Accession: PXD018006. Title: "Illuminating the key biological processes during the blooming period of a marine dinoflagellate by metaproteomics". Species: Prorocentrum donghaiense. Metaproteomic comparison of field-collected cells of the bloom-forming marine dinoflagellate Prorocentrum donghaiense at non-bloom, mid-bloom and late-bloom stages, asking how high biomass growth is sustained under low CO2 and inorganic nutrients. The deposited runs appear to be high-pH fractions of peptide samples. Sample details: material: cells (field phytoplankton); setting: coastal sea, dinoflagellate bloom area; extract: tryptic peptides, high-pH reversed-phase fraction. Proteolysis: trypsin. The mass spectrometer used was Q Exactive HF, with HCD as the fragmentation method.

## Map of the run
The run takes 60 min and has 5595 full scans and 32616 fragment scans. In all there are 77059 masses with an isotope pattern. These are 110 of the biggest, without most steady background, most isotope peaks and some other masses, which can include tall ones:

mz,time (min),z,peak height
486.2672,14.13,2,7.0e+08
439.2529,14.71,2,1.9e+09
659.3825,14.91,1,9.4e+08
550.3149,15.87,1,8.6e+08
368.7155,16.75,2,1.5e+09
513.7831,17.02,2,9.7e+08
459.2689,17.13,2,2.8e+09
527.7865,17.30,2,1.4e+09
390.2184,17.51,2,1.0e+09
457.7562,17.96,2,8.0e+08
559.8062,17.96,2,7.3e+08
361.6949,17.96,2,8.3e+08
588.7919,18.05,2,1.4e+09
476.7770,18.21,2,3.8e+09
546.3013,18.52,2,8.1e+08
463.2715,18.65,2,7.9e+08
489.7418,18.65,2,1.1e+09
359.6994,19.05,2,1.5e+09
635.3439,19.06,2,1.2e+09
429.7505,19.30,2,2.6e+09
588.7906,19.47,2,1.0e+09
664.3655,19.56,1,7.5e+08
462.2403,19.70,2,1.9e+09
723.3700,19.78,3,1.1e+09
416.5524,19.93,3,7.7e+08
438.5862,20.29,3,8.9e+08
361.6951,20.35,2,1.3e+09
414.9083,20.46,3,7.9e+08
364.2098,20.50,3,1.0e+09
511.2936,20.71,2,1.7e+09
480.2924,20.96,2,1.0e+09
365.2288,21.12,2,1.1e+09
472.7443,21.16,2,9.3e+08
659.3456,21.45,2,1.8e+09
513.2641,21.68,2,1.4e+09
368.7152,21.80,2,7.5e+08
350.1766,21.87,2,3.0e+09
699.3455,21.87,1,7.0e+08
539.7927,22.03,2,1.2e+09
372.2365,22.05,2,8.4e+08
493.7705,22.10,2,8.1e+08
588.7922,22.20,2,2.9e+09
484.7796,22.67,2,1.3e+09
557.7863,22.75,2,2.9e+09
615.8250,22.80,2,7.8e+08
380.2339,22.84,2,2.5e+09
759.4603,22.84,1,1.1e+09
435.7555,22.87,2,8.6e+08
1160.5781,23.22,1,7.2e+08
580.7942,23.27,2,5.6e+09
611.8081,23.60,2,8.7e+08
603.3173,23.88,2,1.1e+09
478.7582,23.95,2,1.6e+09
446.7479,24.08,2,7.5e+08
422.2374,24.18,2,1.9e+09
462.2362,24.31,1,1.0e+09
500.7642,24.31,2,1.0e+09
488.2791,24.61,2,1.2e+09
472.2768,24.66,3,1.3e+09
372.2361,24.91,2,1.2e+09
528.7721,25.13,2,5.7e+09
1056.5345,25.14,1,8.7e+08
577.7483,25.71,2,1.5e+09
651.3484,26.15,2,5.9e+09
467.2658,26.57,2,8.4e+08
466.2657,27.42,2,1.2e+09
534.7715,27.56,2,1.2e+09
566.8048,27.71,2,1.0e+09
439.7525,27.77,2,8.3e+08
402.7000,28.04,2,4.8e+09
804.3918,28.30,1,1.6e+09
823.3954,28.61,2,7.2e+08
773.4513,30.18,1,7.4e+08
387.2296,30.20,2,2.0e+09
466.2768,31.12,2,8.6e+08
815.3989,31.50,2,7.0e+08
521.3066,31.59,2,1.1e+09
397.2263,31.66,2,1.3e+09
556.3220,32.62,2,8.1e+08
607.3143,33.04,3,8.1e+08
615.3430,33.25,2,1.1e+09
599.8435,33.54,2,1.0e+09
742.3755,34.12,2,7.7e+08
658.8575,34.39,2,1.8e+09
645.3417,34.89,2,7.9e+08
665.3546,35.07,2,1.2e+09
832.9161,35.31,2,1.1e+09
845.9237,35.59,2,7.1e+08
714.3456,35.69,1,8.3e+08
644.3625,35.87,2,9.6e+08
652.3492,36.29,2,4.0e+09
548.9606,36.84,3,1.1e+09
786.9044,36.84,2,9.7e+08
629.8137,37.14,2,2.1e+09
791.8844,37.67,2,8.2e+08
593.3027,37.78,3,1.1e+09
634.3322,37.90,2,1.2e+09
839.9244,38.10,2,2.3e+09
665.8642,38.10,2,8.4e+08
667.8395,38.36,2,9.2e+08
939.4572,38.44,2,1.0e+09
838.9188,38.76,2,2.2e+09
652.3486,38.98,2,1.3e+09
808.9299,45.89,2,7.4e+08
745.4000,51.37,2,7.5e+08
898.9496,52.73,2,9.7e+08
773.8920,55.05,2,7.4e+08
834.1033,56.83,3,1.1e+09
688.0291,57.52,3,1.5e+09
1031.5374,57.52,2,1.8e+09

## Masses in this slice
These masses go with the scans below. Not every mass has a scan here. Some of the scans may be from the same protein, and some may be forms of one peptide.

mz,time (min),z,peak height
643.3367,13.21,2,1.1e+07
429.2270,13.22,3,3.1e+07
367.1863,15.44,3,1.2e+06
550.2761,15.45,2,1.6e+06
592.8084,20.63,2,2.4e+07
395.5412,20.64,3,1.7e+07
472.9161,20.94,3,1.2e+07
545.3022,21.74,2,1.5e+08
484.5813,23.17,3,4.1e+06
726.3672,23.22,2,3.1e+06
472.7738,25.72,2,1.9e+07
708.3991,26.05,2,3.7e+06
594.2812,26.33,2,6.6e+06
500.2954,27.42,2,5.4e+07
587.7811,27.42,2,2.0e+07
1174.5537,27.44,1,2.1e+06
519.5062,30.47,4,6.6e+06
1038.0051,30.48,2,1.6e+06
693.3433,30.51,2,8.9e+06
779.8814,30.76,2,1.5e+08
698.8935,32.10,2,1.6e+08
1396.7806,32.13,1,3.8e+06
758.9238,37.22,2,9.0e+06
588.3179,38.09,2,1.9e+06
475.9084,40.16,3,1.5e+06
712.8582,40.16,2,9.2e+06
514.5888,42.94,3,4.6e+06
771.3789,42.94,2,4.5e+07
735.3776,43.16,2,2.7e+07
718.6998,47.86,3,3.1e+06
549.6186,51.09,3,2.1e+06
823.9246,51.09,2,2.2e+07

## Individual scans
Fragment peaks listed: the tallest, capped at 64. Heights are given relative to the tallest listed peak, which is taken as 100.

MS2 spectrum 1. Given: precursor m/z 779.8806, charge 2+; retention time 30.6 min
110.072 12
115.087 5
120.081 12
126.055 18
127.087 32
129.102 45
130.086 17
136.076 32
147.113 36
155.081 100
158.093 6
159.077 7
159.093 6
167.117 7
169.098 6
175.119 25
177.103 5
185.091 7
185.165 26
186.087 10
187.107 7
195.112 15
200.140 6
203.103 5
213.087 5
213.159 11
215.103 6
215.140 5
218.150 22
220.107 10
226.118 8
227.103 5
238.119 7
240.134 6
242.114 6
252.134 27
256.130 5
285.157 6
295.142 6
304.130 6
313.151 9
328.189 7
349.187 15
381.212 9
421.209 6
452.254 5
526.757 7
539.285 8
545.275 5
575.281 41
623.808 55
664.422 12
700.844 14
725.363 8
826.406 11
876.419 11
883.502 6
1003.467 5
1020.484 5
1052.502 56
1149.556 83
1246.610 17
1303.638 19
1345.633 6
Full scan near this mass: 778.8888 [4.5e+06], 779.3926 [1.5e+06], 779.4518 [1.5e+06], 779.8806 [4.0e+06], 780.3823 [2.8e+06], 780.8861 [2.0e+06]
Explained peaks: 155.081 = int. PG; 1149.556 = y10+; 1052.502 = y9+; 623.808 = y11++; 129.102 = y1-H2O+; 575.281 = y10++; 147.113 = y1+; 127.087 = int. PG-CO; 136.076 = Y immonium; 252.134 = int. PGP; 218.150 = y2+; 1303.638 = y12+; 130.086 = y1-NH3+; 1246.610 = y11+; 349.187 = int. PGPP; 195.112 = int. PP; 700.844 = y13++; 826.406 = y7+; 381.212 = y3+; 313.151 = b4+; 725.363 = y6+; 539.285 = y5+; 238.119 = b3-H2O+; 159.077 = b2+; 526.757 = y9++; 167.117 = int. PP-CO; 185.091 = int. SP; 421.209 = int. PPPE; 242.114 = int. SPG; 159.093 = W immonium; 200.140 = y2-H2O+; 285.157 = a4+; 295.142 = b4-H2O+; 256.130 = b3+; 452.254 = y4+; 227.103 = int. PE; 1020.484 = b10+
Sequence: ASPGPPPETWSAYAK [99%]

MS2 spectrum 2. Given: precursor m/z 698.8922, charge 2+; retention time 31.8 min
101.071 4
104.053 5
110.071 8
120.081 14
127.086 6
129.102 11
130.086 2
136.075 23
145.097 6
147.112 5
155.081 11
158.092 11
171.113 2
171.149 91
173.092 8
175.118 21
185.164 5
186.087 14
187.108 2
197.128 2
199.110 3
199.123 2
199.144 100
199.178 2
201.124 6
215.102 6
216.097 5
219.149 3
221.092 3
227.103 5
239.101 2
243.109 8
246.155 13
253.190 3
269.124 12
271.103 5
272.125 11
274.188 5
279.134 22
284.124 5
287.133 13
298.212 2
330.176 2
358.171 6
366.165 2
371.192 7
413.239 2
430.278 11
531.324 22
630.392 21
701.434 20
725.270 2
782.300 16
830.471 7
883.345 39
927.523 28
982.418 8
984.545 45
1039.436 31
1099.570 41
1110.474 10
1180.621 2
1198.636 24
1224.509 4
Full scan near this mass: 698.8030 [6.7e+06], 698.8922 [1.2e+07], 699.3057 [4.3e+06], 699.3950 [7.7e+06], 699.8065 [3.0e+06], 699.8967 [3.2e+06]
Explained peaks: 199.144 = b2+; 171.149 = a2+; 984.545 = y10+; 1099.570 = y11+; 927.523 = y9+; 1198.636 = y12+; 531.324 = y5+; 175.118 = y1+; 630.392 = y6+; 701.434 = y7+; 430.278 = y4+; 272.125 = int. VDG; 155.081 = int. GP; 158.092 = y1-NH3+; 371.192 = int. VVDG; 830.471 = y8+; 127.086 = int. GP-CO; 215.102 = int. VD; 201.124 = int. VT; 284.124 = int. GPE; 227.103 = int. PE; 274.188 = y2+; 1180.621 = y12-H2O+; 413.239 = b4+; 298.212 = b3+; 187.108 = int. VD-CO; 171.113 = int. AV
Sequence: VVVDGPEAVTGVVR [99%]

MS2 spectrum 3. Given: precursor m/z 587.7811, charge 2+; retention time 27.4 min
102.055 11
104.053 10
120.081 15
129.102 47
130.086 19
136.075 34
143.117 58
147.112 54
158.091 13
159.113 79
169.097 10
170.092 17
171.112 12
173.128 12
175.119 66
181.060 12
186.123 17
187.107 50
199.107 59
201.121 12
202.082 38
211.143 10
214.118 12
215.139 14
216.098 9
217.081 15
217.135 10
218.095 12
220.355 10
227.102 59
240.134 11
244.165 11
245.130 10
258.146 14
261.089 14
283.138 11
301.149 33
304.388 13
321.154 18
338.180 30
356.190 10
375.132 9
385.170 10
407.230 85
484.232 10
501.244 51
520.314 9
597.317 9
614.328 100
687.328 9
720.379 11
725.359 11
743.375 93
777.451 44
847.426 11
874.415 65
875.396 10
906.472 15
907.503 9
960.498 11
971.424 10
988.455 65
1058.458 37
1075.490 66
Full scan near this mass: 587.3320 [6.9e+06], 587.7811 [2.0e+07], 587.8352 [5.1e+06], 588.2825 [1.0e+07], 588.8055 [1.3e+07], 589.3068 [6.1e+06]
Explained peaks: 614.328 = y4+; 743.375 = y5+; 159.113 = a2+; 1075.490 = y8+; 175.119 = y1+; 874.415 = y6+; 988.455 = y7+; 501.244 = y3+; 187.107 = b2+; 202.082 = int. SN; 1058.458 = y8-NH3+; 136.075 = Y immonium; 301.149 = b3+; 338.180 = y2+; 321.154 = y2-NH3+; 261.089 = int. ME; 158.091 = y1-NH3+; 283.138 = b3-H2O+; 102.055 = E immonium; 725.359 = y5-H2O+; 971.424 = y7-NH3+; 104.053 = M immonium; 169.097 = b2-H2O+; 375.132 = int. NME
Sequence: VSNMELYYR [99%]

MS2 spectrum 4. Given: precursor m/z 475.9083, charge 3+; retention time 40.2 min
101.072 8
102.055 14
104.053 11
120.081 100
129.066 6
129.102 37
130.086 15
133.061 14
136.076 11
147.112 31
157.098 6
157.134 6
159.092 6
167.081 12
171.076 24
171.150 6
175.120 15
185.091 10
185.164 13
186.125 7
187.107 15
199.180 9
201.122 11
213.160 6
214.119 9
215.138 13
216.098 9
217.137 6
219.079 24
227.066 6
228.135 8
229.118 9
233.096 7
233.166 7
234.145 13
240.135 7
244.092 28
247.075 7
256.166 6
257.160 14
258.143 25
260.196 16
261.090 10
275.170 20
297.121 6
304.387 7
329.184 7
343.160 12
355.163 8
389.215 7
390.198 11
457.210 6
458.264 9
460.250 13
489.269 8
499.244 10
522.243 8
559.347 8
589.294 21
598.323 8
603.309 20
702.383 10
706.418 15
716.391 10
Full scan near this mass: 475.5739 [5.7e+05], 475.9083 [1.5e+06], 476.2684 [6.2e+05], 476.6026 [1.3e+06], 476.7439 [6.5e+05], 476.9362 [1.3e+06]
Explained peaks: 120.081 = F immonium; 129.102 = y1-H2O+; 147.112 = y1+; 258.143 = y2-NH3+; 589.294 = y5+; 275.170 = y2+; 130.086 = y1-NH3+; 102.055 = a1+; 257.160 = y2-H2O+; 460.250 = y4+; 104.053 = M immonium; 261.090 = b2+; 702.383 = y6+; 101.072 = Q immonium; 233.096 = a2+; 389.215 = y3+; 457.210 = b4-H2O+
Sequence: EMITTFLEANQK isolated at M+1 [99%]

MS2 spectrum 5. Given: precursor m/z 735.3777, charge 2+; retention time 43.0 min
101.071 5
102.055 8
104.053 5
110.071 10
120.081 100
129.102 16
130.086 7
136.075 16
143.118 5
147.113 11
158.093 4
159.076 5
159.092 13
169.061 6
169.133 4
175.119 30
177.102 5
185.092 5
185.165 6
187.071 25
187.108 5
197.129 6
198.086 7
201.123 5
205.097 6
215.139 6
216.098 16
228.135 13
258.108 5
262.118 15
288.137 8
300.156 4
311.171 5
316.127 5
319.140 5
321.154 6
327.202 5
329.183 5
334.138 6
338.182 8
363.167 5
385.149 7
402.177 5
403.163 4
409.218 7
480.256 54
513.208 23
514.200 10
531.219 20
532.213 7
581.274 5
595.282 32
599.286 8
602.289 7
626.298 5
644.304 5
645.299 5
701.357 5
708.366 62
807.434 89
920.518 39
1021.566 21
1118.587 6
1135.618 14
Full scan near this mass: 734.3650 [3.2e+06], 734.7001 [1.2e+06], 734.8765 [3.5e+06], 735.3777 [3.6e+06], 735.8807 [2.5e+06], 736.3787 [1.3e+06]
Explained peaks: 120.081 = F immonium; 807.434 = y7+; 708.366 = y6+; 480.256 = y4+; 920.518 = y8+; 595.282 = y5+; 175.119 = y1+; 187.071 = b2+; 1021.566 = y9+; 531.219 = b5-H2O+; 216.098 = int. NT; 136.075 = Y immonium; 262.118 = int. FN; 1135.618 = y10+; 338.182 = y2+; 102.055 = a1+; 198.086 = int. NT-H2O; 409.218 = y3+; 1118.587 = y10-NH3+; 215.139 = int. TL; 205.097 = int. GF; 169.061 = b2-H2O+; 334.138 = b3+; 321.154 = y2-NH3+; 197.129 = int. TL-H2O; 316.127 = b3-H2O+; 177.102 = int. GF-CO; 311.171 = int. NTL-H2O; 159.076 = a2+; 319.140 = int. GFN; 329.183 = int. NTL; 644.304 = b6-H2O+; 258.108 = int. DAA; 363.167 = int. FNT; 300.156 = int. IDA; 158.093 = y1-NH3+
Sequence: EGFNTLVIDAAYR isolated at M+1 [99%]

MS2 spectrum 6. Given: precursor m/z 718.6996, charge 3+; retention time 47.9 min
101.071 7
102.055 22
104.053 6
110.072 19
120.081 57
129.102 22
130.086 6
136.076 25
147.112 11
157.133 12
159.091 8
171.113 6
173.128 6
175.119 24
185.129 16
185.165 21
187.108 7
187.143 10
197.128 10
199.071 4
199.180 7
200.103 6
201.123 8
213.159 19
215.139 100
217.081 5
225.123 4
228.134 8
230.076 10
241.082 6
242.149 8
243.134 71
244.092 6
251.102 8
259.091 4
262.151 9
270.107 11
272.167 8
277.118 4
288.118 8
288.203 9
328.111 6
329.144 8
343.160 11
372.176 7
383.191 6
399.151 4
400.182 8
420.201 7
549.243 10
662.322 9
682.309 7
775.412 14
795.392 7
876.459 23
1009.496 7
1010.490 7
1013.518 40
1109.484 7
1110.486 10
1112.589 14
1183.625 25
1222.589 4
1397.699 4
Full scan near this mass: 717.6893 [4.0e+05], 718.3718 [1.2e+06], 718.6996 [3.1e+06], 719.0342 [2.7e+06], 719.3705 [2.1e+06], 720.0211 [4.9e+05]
Explained peaks: 215.139 = a2+; 243.134 = b2+; 1013.518 = y8+; 1183.625 = y10+; 175.119 = y1+; 876.459 = y7+; 102.055 = E immonium; 110.072 = H immonium; 185.129 = int. AL; 775.412 = y6+; 1112.589 = y9+; 157.133 = int. AL-CO; 343.160 = int. LND; 270.107 = int. ESA-H2O; 549.243 = y4+; 230.076 = int. ND; 662.322 = y5+; 228.134 = int. LN; 329.144 = int. NDV; 288.118 = int. ESA; 400.182 = int. NDVA; 372.176 = b3+; 420.201 = y3+; 171.113 = int. VA; 104.053 = M immonium; 244.092 = int. EN; 241.082 = int. EE-H2O; 217.081 = int. ES; 225.123 = b2-H2O+; 199.071 = int. ES-H2O; 259.091 = int. EE
Sequence: LEESALNDVAVHTLIENMR [99%]

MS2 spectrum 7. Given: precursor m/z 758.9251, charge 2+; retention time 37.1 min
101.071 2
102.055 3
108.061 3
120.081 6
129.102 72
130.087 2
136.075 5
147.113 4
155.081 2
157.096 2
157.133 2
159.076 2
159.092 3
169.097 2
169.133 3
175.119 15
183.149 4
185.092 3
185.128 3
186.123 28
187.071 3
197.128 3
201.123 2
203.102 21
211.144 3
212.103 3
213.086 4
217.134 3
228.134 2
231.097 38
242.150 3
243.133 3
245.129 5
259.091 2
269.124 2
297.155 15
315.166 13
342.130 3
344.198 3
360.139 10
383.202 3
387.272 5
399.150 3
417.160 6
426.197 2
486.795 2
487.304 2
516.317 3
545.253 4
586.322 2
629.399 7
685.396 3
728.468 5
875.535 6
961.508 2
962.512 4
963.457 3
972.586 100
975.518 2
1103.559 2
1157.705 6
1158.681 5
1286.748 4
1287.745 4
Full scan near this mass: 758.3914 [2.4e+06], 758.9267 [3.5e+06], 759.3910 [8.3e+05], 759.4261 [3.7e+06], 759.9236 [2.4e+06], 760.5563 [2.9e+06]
Explained peaks: no assignments
Sequence: unknown

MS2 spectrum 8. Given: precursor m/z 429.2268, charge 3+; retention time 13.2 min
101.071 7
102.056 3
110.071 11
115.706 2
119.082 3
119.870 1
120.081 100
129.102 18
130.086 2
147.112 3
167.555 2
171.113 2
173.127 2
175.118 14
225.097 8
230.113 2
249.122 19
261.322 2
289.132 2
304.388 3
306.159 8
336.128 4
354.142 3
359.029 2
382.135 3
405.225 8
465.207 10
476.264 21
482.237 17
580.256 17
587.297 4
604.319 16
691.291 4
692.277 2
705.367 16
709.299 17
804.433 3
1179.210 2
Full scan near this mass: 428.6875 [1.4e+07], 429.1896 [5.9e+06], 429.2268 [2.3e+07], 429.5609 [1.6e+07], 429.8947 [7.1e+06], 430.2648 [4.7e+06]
Explained peaks: 476.264 = y4+; 482.237 = b4+; 604.319 = y5+; 705.367 = y6+; 175.118 = y1+; 110.071 = H immonium; 465.207 = b4-NH3+; 405.225 = y3+; 306.159 = y2+; 101.071 = Q immonium; 587.297 = y5-NH3+; 804.433 = y7+; 102.056 = E immonium; 289.132 = y2-NH3+
Sequence: KESHVTQAVMR [99%]

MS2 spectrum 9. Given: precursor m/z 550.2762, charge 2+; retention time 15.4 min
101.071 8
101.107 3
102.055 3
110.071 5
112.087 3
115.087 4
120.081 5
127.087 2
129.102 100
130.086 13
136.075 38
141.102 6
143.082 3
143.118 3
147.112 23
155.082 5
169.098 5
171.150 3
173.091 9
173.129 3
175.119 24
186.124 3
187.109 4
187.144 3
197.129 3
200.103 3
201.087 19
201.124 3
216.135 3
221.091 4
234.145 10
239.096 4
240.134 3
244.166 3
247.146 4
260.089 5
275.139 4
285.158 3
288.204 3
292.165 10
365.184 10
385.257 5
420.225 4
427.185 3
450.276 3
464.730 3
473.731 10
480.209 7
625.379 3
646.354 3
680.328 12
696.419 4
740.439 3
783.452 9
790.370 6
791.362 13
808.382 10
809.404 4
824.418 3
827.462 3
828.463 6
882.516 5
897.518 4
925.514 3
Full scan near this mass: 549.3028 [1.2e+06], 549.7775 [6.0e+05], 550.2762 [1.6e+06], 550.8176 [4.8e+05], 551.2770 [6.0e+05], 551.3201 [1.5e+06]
Explained peaks: 129.102 = y1-H2O+; 136.075 = Y immonium; 147.112 = y1+; 791.362 = y7-NH3+; 130.086 = y1-NH3+; 680.328 = y6+; 808.382 = y7+; 234.145 = y2+; 292.165 = b2+; 365.184 = y3+; 101.071 = Q immonium; 480.209 = y4+; 790.370 = y7-H2O+; 420.225 = b3+; 275.139 = b2-NH3+; 216.135 = y2-H2O+; 101.107 = K immonium
Sequence: YKQSIDMSK [99%]

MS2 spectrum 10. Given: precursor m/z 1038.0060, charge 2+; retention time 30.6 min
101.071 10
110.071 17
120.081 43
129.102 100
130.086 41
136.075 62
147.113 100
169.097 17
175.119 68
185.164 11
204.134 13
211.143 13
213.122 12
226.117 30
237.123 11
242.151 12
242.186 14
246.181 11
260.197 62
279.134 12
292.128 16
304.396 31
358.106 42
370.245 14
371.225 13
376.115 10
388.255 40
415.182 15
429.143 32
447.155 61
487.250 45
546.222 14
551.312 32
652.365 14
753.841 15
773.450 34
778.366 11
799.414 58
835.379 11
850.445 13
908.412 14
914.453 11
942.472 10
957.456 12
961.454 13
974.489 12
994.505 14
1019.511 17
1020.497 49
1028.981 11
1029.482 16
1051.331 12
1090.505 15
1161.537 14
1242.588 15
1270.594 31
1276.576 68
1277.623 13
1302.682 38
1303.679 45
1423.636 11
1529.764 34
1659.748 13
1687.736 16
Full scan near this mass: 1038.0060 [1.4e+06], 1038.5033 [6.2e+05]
Explained peaks: 129.102 = y1-H2O+; 147.113 = y1+; 1276.576 = b12+; 260.197 = y2+; 136.075 = Y immonium; 447.155 = b4+; 120.081 = F immonium; 358.106 = b3-H2O+; 130.086 = y1-NH3+; 388.255 = y3+; 1529.764 = y13+; 429.143 = b4-H2O+; 551.312 = y4+; 110.071 = H immonium; 1029.482 = p-NH3++; 292.128 = int. YQ; 1687.736 = b15+; 1090.505 = b10+; 753.841 = b14-H2O++; 908.412 = b16++; 652.365 = y5+; 546.222 = b5+; 242.186 = y2-H2O+; 1161.537 = b11+; 370.245 = y3-H2O+; 850.445 = y15++; 1659.748 = a15+; 371.225 = y3-NH3+; 242.151 = int. QI; 1423.636 = b13+; 1028.981 = p-H2O++; 835.379 = b15-H2O++; 914.453 = y7+; 101.071 = Q immonium; 376.115 = b3+
Sequence: EMDAVPRPGHADFTYQIK [99%]

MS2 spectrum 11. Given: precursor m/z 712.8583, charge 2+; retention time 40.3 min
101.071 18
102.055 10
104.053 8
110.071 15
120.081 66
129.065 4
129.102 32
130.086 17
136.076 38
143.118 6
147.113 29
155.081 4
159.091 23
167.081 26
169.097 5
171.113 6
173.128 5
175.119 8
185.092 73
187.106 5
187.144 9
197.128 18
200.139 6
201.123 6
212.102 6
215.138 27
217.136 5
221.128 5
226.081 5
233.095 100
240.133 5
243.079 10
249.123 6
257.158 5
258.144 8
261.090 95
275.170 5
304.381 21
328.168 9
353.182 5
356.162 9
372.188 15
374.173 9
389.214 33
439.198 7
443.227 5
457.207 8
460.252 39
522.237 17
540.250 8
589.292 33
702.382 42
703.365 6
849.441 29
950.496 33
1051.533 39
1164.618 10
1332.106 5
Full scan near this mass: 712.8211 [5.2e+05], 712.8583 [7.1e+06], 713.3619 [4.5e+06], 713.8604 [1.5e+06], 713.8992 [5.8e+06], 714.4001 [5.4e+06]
Explained peaks: 233.095 = a2+; 261.090 = b2+; 120.081 = F immonium; 702.382 = y6+; 460.252 = y4+; 1051.533 = y9+; 950.496 = y8+; 389.214 = y3+; 589.292 = y5+; 129.102 = y1-H2O+; 147.113 = y1+; 849.441 = y7+; 215.138 = int. IT; 101.071 = Q immonium; 197.128 = int. IT-H2O; 130.086 = y1-NH3+; 372.188 = y3-NH3+; 243.079 = b2-H2O+; 1164.618 = y10+; 102.055 = a1+; 187.144 = int. IT-CO; 374.173 = b3+; 356.162 = b3-H2O+; 104.053 = M immonium; 457.207 = b4-H2O+; 258.144 = y2-NH3+; 249.123 = int. TF; 257.158 = y2-H2O+; 275.170 = y2+; 443.227 = y4-NH3+; 221.128 = int. TF-CO
Sequence: EMITTFLEANQK [99%]

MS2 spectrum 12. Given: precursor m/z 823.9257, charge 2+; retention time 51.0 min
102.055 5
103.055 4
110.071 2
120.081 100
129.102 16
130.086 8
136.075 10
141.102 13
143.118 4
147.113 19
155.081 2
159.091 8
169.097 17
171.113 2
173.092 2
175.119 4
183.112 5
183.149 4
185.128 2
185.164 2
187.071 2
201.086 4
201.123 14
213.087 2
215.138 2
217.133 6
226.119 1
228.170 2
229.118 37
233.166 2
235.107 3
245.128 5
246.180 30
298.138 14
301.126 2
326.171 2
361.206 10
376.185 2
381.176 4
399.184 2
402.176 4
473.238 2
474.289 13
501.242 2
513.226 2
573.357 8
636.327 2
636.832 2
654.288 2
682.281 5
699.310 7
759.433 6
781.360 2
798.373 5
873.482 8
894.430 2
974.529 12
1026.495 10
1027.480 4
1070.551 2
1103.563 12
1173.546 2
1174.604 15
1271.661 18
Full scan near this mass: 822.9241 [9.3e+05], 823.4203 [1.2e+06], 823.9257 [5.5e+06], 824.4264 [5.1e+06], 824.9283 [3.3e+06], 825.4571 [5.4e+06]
Explained peaks: 120.081 = F immonium; 229.118 = b2+; 246.180 = y2+; 147.113 = y1+; 1271.661 = y11+; 169.097 = int. PA; 129.102 = y1-H2O+; 1174.604 = y10+; 201.123 = a2+; 298.138 = int. PAE; 141.102 = int. PA-CO; 474.289 = y4+; 1103.563 = y9+; 974.529 = y8+; 361.206 = y3+; 159.091 = W immonium; 573.357 = y5+; 130.086 = y1-NH3+; 873.482 = y7+; 699.310 = int. PAETNW; 217.133 = int. FP-CO; 759.433 = y6+; 245.128 = int. FP; 102.055 = E immonium; 201.086 = int. AE; 402.176 = int. TNW; 399.184 = int. PAET; 228.170 = y2-H2O+; 636.832 = y11++ M+1; 513.226 = int. PAETN; 636.327 = y11++; 173.092 = int. AE-CO; 376.185 = b3+; 301.126 = int. NW; 473.238 = b4+; 1173.546 = b10+; 501.242 = int. TNWV
Sequence: IDFPAETNWVLDVK [99%]

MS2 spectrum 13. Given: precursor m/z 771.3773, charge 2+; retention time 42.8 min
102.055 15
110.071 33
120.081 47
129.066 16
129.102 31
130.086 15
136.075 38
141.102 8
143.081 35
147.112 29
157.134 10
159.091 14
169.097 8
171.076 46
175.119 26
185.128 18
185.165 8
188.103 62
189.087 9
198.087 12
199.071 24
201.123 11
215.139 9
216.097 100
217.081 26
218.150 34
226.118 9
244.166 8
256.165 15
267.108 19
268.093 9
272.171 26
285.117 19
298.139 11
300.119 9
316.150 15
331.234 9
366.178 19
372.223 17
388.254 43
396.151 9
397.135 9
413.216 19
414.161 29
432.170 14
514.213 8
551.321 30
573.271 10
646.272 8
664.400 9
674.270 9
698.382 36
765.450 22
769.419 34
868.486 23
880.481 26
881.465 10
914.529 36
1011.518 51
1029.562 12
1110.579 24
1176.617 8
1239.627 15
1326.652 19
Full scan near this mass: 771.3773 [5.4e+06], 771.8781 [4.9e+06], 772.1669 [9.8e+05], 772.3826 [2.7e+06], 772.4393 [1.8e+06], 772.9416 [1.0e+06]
Explained peaks: 216.097 = b2+; 188.103 = a2+; 1011.518 = y9+; 171.076 = int. TS-H2O; 388.254 = y4+; 136.075 = Y immonium; 218.150 = y2+; 129.102 = y1-H2O+; 551.321 = y5+; 147.112 = y1+; 414.161 = b4-H2O+; 217.081 = int. SE; 880.481 = y8+; 199.071 = b2-NH3+; 1110.579 = y10+; 765.450 = y7+; 1326.652 = y12+; 285.117 = b3-H2O+; 185.128 = int. IA; 130.086 = y1-NH3+; 316.150 = int. SEV; 1239.627 = y11+; 102.055 = E immonium; 432.170 = b4+; 198.087 = b2-H2O+; 201.123 = y2-NH3+; 298.139 = int. SEV-H2O; 157.134 = int. IA-CO; 664.400 = y6+; 215.139 = int. TL; 331.234 = y3+; 189.087 = int. TS; 514.213 = b5-NH3+
Sequence: NTSEVMDTLYGIAK [99%]

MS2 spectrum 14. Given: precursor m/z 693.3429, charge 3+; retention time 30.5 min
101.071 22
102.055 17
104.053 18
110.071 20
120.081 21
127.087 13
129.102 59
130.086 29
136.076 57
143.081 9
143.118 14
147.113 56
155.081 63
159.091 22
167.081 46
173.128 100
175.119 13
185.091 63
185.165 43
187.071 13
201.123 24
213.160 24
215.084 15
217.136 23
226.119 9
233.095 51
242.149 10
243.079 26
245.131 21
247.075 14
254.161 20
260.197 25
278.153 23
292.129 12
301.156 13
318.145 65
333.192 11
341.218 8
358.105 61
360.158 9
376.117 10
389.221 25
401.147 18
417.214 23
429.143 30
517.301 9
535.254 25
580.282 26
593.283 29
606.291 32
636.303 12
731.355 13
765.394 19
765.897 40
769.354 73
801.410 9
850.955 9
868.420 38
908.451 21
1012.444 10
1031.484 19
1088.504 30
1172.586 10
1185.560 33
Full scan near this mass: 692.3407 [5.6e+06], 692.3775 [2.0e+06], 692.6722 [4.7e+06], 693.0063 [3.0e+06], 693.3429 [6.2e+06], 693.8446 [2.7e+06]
Explained peaks: 358.105 = b3-H2O+; 129.102 = y1-H2O+; 136.076 = Y immonium; 147.113 = y1+; 233.095 = a2+; 765.897 = y13++ M+1; 429.143 = b4-H2O+; 130.086 = y1-NH3+; 243.079 = b2-H2O+; 260.197 = y2+; 101.071 = Q immonium; 120.081 = F immonium; 110.071 = H immonium; 765.394 = y13++; 104.053 = M immonium; 102.055 = a1+; 376.117 = b3+
Sequence: EMDAVPRPGHADFTYQIK isolated at M+3 [55%]

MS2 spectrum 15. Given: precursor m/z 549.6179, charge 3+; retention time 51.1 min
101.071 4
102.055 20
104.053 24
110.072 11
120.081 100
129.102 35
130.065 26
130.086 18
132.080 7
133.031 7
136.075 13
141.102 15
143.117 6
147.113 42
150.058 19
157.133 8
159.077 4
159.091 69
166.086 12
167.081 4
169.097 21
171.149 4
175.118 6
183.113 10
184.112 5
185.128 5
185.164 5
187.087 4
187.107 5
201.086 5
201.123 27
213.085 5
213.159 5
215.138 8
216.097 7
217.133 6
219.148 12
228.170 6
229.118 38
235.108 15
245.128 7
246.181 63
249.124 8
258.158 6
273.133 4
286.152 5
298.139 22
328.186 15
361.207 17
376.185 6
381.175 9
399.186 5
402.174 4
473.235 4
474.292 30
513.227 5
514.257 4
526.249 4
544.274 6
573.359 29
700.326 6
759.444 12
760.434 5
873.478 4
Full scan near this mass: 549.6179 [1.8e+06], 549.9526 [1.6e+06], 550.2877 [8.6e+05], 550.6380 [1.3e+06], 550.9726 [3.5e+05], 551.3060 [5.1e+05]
The same neutral mass as scan 12, in a different charge state and at about the same time. Shared peaks include scan 12's b4+, y1+, y2+, y3+, y4+, y5+, y6+ and y7+.
Explained peaks: 120.081 = F immonium; 159.091 = W immonium; 246.181 = y2+; 147.113 = y1+; 229.118 = b2+; 129.102 = y1-H2O+; 474.292 = y4+; 573.359 = y5+; 201.123 = a2+; 298.139 = int. PAE; 169.097 = int. PA; 102.055 = E immonium; 130.086 = y1-NH3+; 361.207 = y3+; 328.186 = int. VLD; 141.102 = int. PA-CO; 759.444 = y6+; 245.128 = int. FP; 216.097 = int. TN; 544.274 = b5+; 217.133 = int. FP-CO; 376.185 = b3+; 228.170 = y2-H2O+; 258.158 = int. WV-CO; 399.186 = int. PAET; 513.227 = int. PAETN; 185.164 = int. VL-CO; 201.086 = int. AE; 286.152 = int. WV; 213.159 = int. VL; 473.235 = b4+; 402.174 = int. TNW; 873.478 = y7+
Sequence: IDFPAETNWVLDVK [99%]

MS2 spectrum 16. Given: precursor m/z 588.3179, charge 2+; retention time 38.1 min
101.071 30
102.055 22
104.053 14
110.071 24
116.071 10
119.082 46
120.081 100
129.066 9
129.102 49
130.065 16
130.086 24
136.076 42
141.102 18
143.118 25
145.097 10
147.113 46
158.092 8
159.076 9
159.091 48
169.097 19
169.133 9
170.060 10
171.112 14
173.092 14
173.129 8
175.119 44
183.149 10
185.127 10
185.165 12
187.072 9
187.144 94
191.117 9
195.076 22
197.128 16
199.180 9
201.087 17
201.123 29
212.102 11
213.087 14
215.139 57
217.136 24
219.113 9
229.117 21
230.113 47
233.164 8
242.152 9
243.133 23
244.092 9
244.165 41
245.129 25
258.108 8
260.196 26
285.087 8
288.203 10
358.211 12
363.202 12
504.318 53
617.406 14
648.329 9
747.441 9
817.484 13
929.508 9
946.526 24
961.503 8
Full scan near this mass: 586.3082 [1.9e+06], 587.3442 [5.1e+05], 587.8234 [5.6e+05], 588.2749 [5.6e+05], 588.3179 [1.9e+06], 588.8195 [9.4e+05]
Explained peaks: 120.081 = F immonium; 504.318 = y4+; 129.102 = y1-H2O+; 230.113 = b2+; 147.113 = y1+; 101.071 = Q immonium; 260.196 = y2+; 130.086 = y1-NH3+; 946.526 = y8+; 102.055 = E immonium; 213.087 = b2-NH3+; 617.406 = y5+; 817.484 = y7+; 358.211 = int. LPF; 212.102 = b2-H2O+; 929.508 = y8-NH3+
Sequence: TQEAELPFLK [99%]

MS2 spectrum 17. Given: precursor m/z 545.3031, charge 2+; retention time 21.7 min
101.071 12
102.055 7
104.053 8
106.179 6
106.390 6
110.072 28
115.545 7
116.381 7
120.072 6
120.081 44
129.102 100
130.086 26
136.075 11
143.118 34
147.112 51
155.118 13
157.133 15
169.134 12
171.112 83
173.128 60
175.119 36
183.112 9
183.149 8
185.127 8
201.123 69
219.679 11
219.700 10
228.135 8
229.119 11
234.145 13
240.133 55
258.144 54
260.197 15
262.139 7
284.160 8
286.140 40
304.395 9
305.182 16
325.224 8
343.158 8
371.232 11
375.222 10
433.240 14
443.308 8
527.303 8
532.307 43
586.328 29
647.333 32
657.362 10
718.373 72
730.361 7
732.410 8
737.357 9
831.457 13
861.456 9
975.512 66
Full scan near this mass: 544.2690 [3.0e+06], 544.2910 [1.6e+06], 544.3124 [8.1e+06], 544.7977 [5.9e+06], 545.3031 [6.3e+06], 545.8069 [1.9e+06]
Explained peaks: 129.102 = y1-H2O+; 171.112 = b2+; 718.373 = y7+; 201.123 = int. SL; 975.512 = y10+; 173.128 = int. SL-CO; 240.133 = b3-H2O+; 258.144 = b3+; 147.112 = y1+; 532.307 = y5+; 286.140 = int. ADV; 143.118 = a2+; 647.333 = y6+; 130.086 = y1-NH3+; 305.182 = y3+; 157.133 = int. LA-CO; 433.240 = y4+; 831.457 = y8+; 234.145 = y2+; 101.071 = Q immonium; 371.232 = b4+; 183.112 = int. SL-H2O; 228.135 = int. VQ; 185.127 = int. LA
Sequence: IGSLADVQASK isolated at M+1 [99%]

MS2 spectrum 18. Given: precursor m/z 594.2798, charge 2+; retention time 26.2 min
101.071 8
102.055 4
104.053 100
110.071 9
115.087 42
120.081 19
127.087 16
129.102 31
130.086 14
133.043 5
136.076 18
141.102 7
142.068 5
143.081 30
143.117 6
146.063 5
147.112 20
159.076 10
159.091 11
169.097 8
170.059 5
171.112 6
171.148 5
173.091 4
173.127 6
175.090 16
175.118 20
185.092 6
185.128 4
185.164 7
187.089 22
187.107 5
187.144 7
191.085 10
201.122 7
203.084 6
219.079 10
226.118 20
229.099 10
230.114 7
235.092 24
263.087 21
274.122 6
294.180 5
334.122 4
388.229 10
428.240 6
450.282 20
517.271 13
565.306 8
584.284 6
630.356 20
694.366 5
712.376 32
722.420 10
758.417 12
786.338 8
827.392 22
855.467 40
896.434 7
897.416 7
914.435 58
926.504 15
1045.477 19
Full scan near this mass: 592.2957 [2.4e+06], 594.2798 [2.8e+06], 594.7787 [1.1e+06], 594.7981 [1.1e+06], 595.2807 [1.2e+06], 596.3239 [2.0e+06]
Explained peaks: 104.053 = M immonium; 914.435 = y7+; 115.087 = a2+; 712.376 = y5+; 129.102 = y1-H2O+; 143.081 = b2+; 450.282 = y3+; 147.112 = y1+; 1045.477 = y8+; 120.081 = F immonium; 175.090 = int. AM-CO; 130.086 = y1-NH3+; 191.085 = int. MS-CO; 219.079 = int. MS; 565.306 = y4+; 897.416 = y7-NH3+; 203.084 = int. AM; 274.122 = b3+; 694.366 = y5-H2O+; 294.180 = y2+
Sequence: AAMSDFDRFK [99%]

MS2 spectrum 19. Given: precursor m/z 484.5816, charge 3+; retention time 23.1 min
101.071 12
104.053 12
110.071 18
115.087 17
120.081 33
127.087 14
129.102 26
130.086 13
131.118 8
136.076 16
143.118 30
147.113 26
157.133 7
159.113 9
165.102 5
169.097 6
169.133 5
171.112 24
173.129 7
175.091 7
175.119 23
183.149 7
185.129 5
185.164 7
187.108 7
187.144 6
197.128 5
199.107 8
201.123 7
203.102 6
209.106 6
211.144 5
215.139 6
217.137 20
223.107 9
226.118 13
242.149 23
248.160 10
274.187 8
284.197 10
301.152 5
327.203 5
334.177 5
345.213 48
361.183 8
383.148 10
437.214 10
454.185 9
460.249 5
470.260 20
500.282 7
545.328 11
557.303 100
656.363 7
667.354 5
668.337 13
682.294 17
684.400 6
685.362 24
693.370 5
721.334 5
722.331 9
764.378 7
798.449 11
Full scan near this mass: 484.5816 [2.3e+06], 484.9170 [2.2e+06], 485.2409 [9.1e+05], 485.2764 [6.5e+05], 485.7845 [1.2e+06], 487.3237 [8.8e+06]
Explained peaks: 345.213 = y3+; 147.113 = y1+; 129.102 = y1-H2O+; 110.071 = H immonium; 682.294 = b6+; 130.086 = y1-NH3+; 101.071 = Q immonium; 104.053 = M immonium; 545.328 = y5+; 248.160 = y2+; 383.148 = b3+; 437.214 = int. HALD; 454.185 = b4+; 656.363 = y6-NH3+; 327.203 = y3-H2O+
Sequence: NMHALDPQSIPTK [99%]

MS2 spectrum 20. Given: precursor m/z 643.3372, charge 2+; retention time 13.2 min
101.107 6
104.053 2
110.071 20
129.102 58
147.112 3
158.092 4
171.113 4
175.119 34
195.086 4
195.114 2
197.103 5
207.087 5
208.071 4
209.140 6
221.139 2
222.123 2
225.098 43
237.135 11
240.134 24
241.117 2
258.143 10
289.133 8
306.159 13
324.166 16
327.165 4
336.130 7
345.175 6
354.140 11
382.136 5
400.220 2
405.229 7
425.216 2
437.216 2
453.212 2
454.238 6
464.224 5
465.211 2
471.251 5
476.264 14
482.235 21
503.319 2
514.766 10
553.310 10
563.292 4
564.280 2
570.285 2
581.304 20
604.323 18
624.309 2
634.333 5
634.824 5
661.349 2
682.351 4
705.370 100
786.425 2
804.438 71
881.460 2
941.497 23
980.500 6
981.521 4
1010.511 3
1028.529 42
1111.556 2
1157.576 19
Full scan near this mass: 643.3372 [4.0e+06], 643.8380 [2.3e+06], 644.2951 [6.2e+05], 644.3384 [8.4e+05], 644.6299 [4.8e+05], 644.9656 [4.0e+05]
Same neutral mass as scan 8, at another charge and at about the same time. Shared peaks include that scan's b4+, y1+, y2+, y3+, y4+, y5+, y6+ and y7+.
Explained peaks: 705.370 = y6+; 804.438 = y7+; 225.098 = int. SH; 1028.529 = y9+; 175.119 = y1+; 240.134 = b2-H2O+; 941.497 = y8+; 482.235 = b4+; 110.071 = H immonium; 581.304 = b5+; 1157.576 = y10+; 604.323 = y5+; 324.166 = int. SHV; 476.264 = y4+; 306.159 = y2+; 237.135 = int. HV; 354.140 = int. ESH; 553.310 = a5+; 258.143 = b2+; 514.766 = y9++; 289.133 = y2-NH3+; 405.229 = y3+; 336.130 = int. ESH-H2O; 101.107 = a1+; 345.175 = b3+; 454.238 = a4+; 209.140 = int. HV-CO; 634.824 = p-NH3++; 464.224 = b4-H2O+; 471.251 = y8++; 634.333 = p-H2O++; 197.103 = int. SH-CO; 207.087 = int. SH-H2O; 563.292 = b5-H2O+; 171.113 = int. AV; 682.351 = b6+; 158.092 = y1-NH3+; 327.165 = b3-H2O+; 1010.511 = y9-H2O+; 1111.556 = b10+; 241.117 = b2-NH3+; 465.211 = b4-NH3+; 570.285 = y10-H2O++; 400.220 = int. VTQA; 104.053 = M immonium; 425.216 = int. SHVT; 564.280 = b5-NH3+; 453.212 = int. ESHV; 786.425 = y7-H2O+
Sequence: KESHVTQAVMR [99%]

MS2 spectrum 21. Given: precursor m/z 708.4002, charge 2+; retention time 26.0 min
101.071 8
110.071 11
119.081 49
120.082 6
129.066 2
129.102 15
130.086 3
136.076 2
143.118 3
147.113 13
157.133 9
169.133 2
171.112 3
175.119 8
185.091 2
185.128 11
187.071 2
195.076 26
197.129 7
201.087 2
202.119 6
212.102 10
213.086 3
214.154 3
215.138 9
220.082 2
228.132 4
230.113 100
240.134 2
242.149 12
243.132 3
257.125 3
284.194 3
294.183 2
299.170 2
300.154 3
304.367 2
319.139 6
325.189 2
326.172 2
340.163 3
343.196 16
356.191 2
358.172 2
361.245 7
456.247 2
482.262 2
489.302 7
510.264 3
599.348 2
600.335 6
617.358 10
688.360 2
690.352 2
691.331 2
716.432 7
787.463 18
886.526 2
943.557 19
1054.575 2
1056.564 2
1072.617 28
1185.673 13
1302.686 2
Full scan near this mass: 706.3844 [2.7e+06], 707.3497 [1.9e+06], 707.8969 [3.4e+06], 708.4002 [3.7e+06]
Explained peaks: 230.113 = b2+; 943.557 = y9+; 787.463 = y7+; 343.196 = b3+; 129.102 = y1-H2O+; 1185.673 = y11+; 147.113 = y1+; 242.149 = int. QL; 617.358 = y5+; 212.102 = b2-H2O+; 215.138 = int. TI; 101.071 = Q immonium; 716.432 = y6+; 361.245 = y3+; 489.302 = y4+; 197.129 = int. TI-H2O; 600.335 = y5-NH3+; 202.119 = a2+; 228.132 = int. VQ; 171.112 = int. VA; 300.154 = int. LEG; 340.163 = int. QQT-H2O; 257.125 = int. QQ; 214.154 = int. QL-CO; 130.086 = y1-NH3+; 143.118 = int. VA-CO; 213.086 = b2-NH3+; 243.132 = int. LE; 356.191 = int. VQQ; 358.172 = int. QQT; 325.189 = b3-H2O+; 599.348 = y5-H2O+; 326.172 = b3-NH3+; 187.071 = int. EG; 299.170 = int. AVQ; 1054.575 = y10-H2O+; 886.526 = y8+
Sequence: TQLEGVAVQQTIK isolated at M+1 [99%]

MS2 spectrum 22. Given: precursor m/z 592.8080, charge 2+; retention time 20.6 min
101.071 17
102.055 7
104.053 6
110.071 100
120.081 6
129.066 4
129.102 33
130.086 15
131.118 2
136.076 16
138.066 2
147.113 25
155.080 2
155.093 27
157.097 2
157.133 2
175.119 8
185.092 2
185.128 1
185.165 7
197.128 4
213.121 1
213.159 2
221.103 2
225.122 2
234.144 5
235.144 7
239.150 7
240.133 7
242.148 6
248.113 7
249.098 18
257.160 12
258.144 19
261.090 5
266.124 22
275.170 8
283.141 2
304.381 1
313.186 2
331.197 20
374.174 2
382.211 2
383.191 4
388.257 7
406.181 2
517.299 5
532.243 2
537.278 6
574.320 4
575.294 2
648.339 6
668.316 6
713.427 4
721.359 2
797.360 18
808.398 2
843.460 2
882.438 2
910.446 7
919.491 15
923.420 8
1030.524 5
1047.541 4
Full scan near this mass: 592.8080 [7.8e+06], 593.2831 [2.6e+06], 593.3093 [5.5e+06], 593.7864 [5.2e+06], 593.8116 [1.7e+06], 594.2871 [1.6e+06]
Explained peaks: 110.071 = H immonium; 129.102 = y1-H2O+; 147.113 = y1+; 266.124 = b2+; 258.144 = y2-NH3+; 249.098 = b2-NH3+; 797.360 = b7+; 101.071 = Q immonium; 919.491 = y8+; 130.086 = y1-NH3+; 257.160 = y2-H2O+; 275.170 = y2+; 388.257 = y3+; 248.113 = b2-H2O+; 910.446 = b8+; 102.055 = E immonium; 537.278 = b5+; 668.316 = b6+; 242.148 = int. LQ; 104.053 = M immonium; 648.339 = y5+; 1030.524 = y9-NH3+; 517.299 = y4+; 261.090 = int. ME; 1047.541 = y9+; 374.174 = int. LME; 406.181 = b4-H2O+
Sequence: HQGTLMELQK [99%]

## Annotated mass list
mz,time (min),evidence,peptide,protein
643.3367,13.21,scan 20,KESHVTQAVMR,a variant or close relative of RING-type E3 ubiquitin transferase (A0ABN9T7Y9)
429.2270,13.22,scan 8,KESHVTQAVMR,a variant or close relative of RING-type E3 ubiquitin transferase (A0ABN9T7Y9)
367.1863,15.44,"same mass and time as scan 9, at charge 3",YKQSIDMSK,Clathrin heavy chain (A0ABN9RQ21)
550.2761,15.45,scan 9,YKQSIDMSK,Clathrin heavy chain (A0ABN9RQ21)
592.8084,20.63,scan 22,HQGTLMELQK,Uncharacterized protein (A0ABN9Q366)
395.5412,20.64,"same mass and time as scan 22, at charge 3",HQGTLMELQK,Uncharacterized protein (A0ABN9Q366)
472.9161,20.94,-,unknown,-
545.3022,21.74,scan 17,IGSLADVQASK isolated at M+1,RING-type E3 ubiquitin transferase (A0ABN9T7Y9)
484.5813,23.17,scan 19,NMHALDPQSIPTK,magnesium chelatase (A0ABN9UXJ9)
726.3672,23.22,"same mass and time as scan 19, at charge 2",NMHALDPQSIPTK,magnesium chelatase (A0ABN9UXJ9)
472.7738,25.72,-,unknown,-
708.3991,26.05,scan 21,TQLEGVAVQQTIK isolated at M+1,Uncharacterized protein (A0ABN9Q366)
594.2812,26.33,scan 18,AAMSDFDRFK,Large ribosomal subunit protein eL14 domain-containing protein (A0ABN9R989)
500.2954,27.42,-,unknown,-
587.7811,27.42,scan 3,VSNMELYYR,a variant or close relative of Clathrin heavy chain (A0ABN9RQ21)
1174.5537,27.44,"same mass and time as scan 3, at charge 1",VSNMELYYR,a variant or close relative of Clathrin heavy chain (A0ABN9RQ21)
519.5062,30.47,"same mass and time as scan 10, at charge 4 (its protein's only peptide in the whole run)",EMDAVPRPGHADFTYQIK,Chorismate synthase (A0ABN9SKW4) (rests on one peptide)
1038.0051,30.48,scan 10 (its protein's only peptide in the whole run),EMDAVPRPGHADFTYQIK,Chorismate synthase (A0ABN9SKW4) (rests on one peptide)
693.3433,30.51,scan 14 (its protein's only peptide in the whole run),EMDAVPRPGHADFTYQIK isolated at M+3 (uncertain),"Chorismate synthase (A0ABN9SKW4), if the peptide is right (rests on one peptide)"
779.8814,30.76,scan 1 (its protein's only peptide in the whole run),ASPGPPPETWSAYAK,Uncharacterized protein (A0ABN9W417) (rests on one peptide)
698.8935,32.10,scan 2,VVVDGPEAVTGVVR,Large ribosomal subunit protein eL14 domain-containing protein (A0ABN9R989)
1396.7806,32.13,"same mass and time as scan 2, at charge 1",VVVDGPEAVTGVVR,Large ribosomal subunit protein eL14 domain-containing protein (A0ABN9R989)
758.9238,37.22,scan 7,unknown,-
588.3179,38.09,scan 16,TQEAELPFLK,Uncharacterized protein (A0ABN9Q366)
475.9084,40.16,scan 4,EMITTFLEANQK isolated at M+1,magnesium chelatase (A0ABN9UXJ9)
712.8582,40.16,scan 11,EMITTFLEANQK,magnesium chelatase (A0ABN9UXJ9)
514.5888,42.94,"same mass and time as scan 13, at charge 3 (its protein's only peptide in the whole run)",NTSEVMDTLYGIAK,PCI domain-containing protein (A0ABN9W960) (rests on one peptide)
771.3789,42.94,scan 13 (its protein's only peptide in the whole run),NTSEVMDTLYGIAK,PCI domain-containing protein (A0ABN9W960) (rests on one peptide)
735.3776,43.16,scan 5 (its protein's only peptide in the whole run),EGFNTLVIDAAYR isolated at M+1,Uncharacterized protein (A0ABN9T3M1) (rests on one peptide)
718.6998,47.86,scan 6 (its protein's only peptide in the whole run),LEESALNDVAVHTLIENMR,BTB domain-containing protein (A0ABN9VQB9) (rests on one peptide)
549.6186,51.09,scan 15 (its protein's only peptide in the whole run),IDFPAETNWVLDVK,Uncharacterized protein (A0ABN9X1M5) (rests on one peptide)
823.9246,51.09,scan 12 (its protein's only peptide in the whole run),IDFPAETNWVLDVK,Uncharacterized protein (A0ABN9X1M5) (rests on one peptide)

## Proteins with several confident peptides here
- Scans 2 and 18: 2 peptides of Large ribosomal subunit protein eL14 domain-containing protein (PCOR1329_LOCUS17984, A0ABN9R989, Prorocentrum cordatum). These scans cover residues 82-95 and 150-159 of its 189 residues.
- Scans 3 and 9: 2 peptides of Clathrin heavy chain (PCOR1329_LOCUS22679, A0ABN9RQ21, Prorocentrum cordatum) or of its close relatives.
- Scans 4, 11 and 19: 2 peptides of magnesium chelatase (PCOR1329_LOCUS52228, A0ABN9UXJ9, Prorocentrum cordatum). These scans cover residues 1052-1064 and 1403-1414 of its 1447 residues.
- Scans 8, 17 and 20: 2 peptides of RING-type E3 ubiquitin transferase (PCOR1329_LOCUS36497, A0ABN9T7Y9, Prorocentrum cordatum) or of its close relatives.
- Scans 16, 21 and 22: 3 peptides of Uncharacterized protein (PCOR1329_LOCUS6614, A0ABN9Q366, Prorocentrum cordatum). These scans cover residues 523-532, 822-834 and 850-859 of its 1338 residues.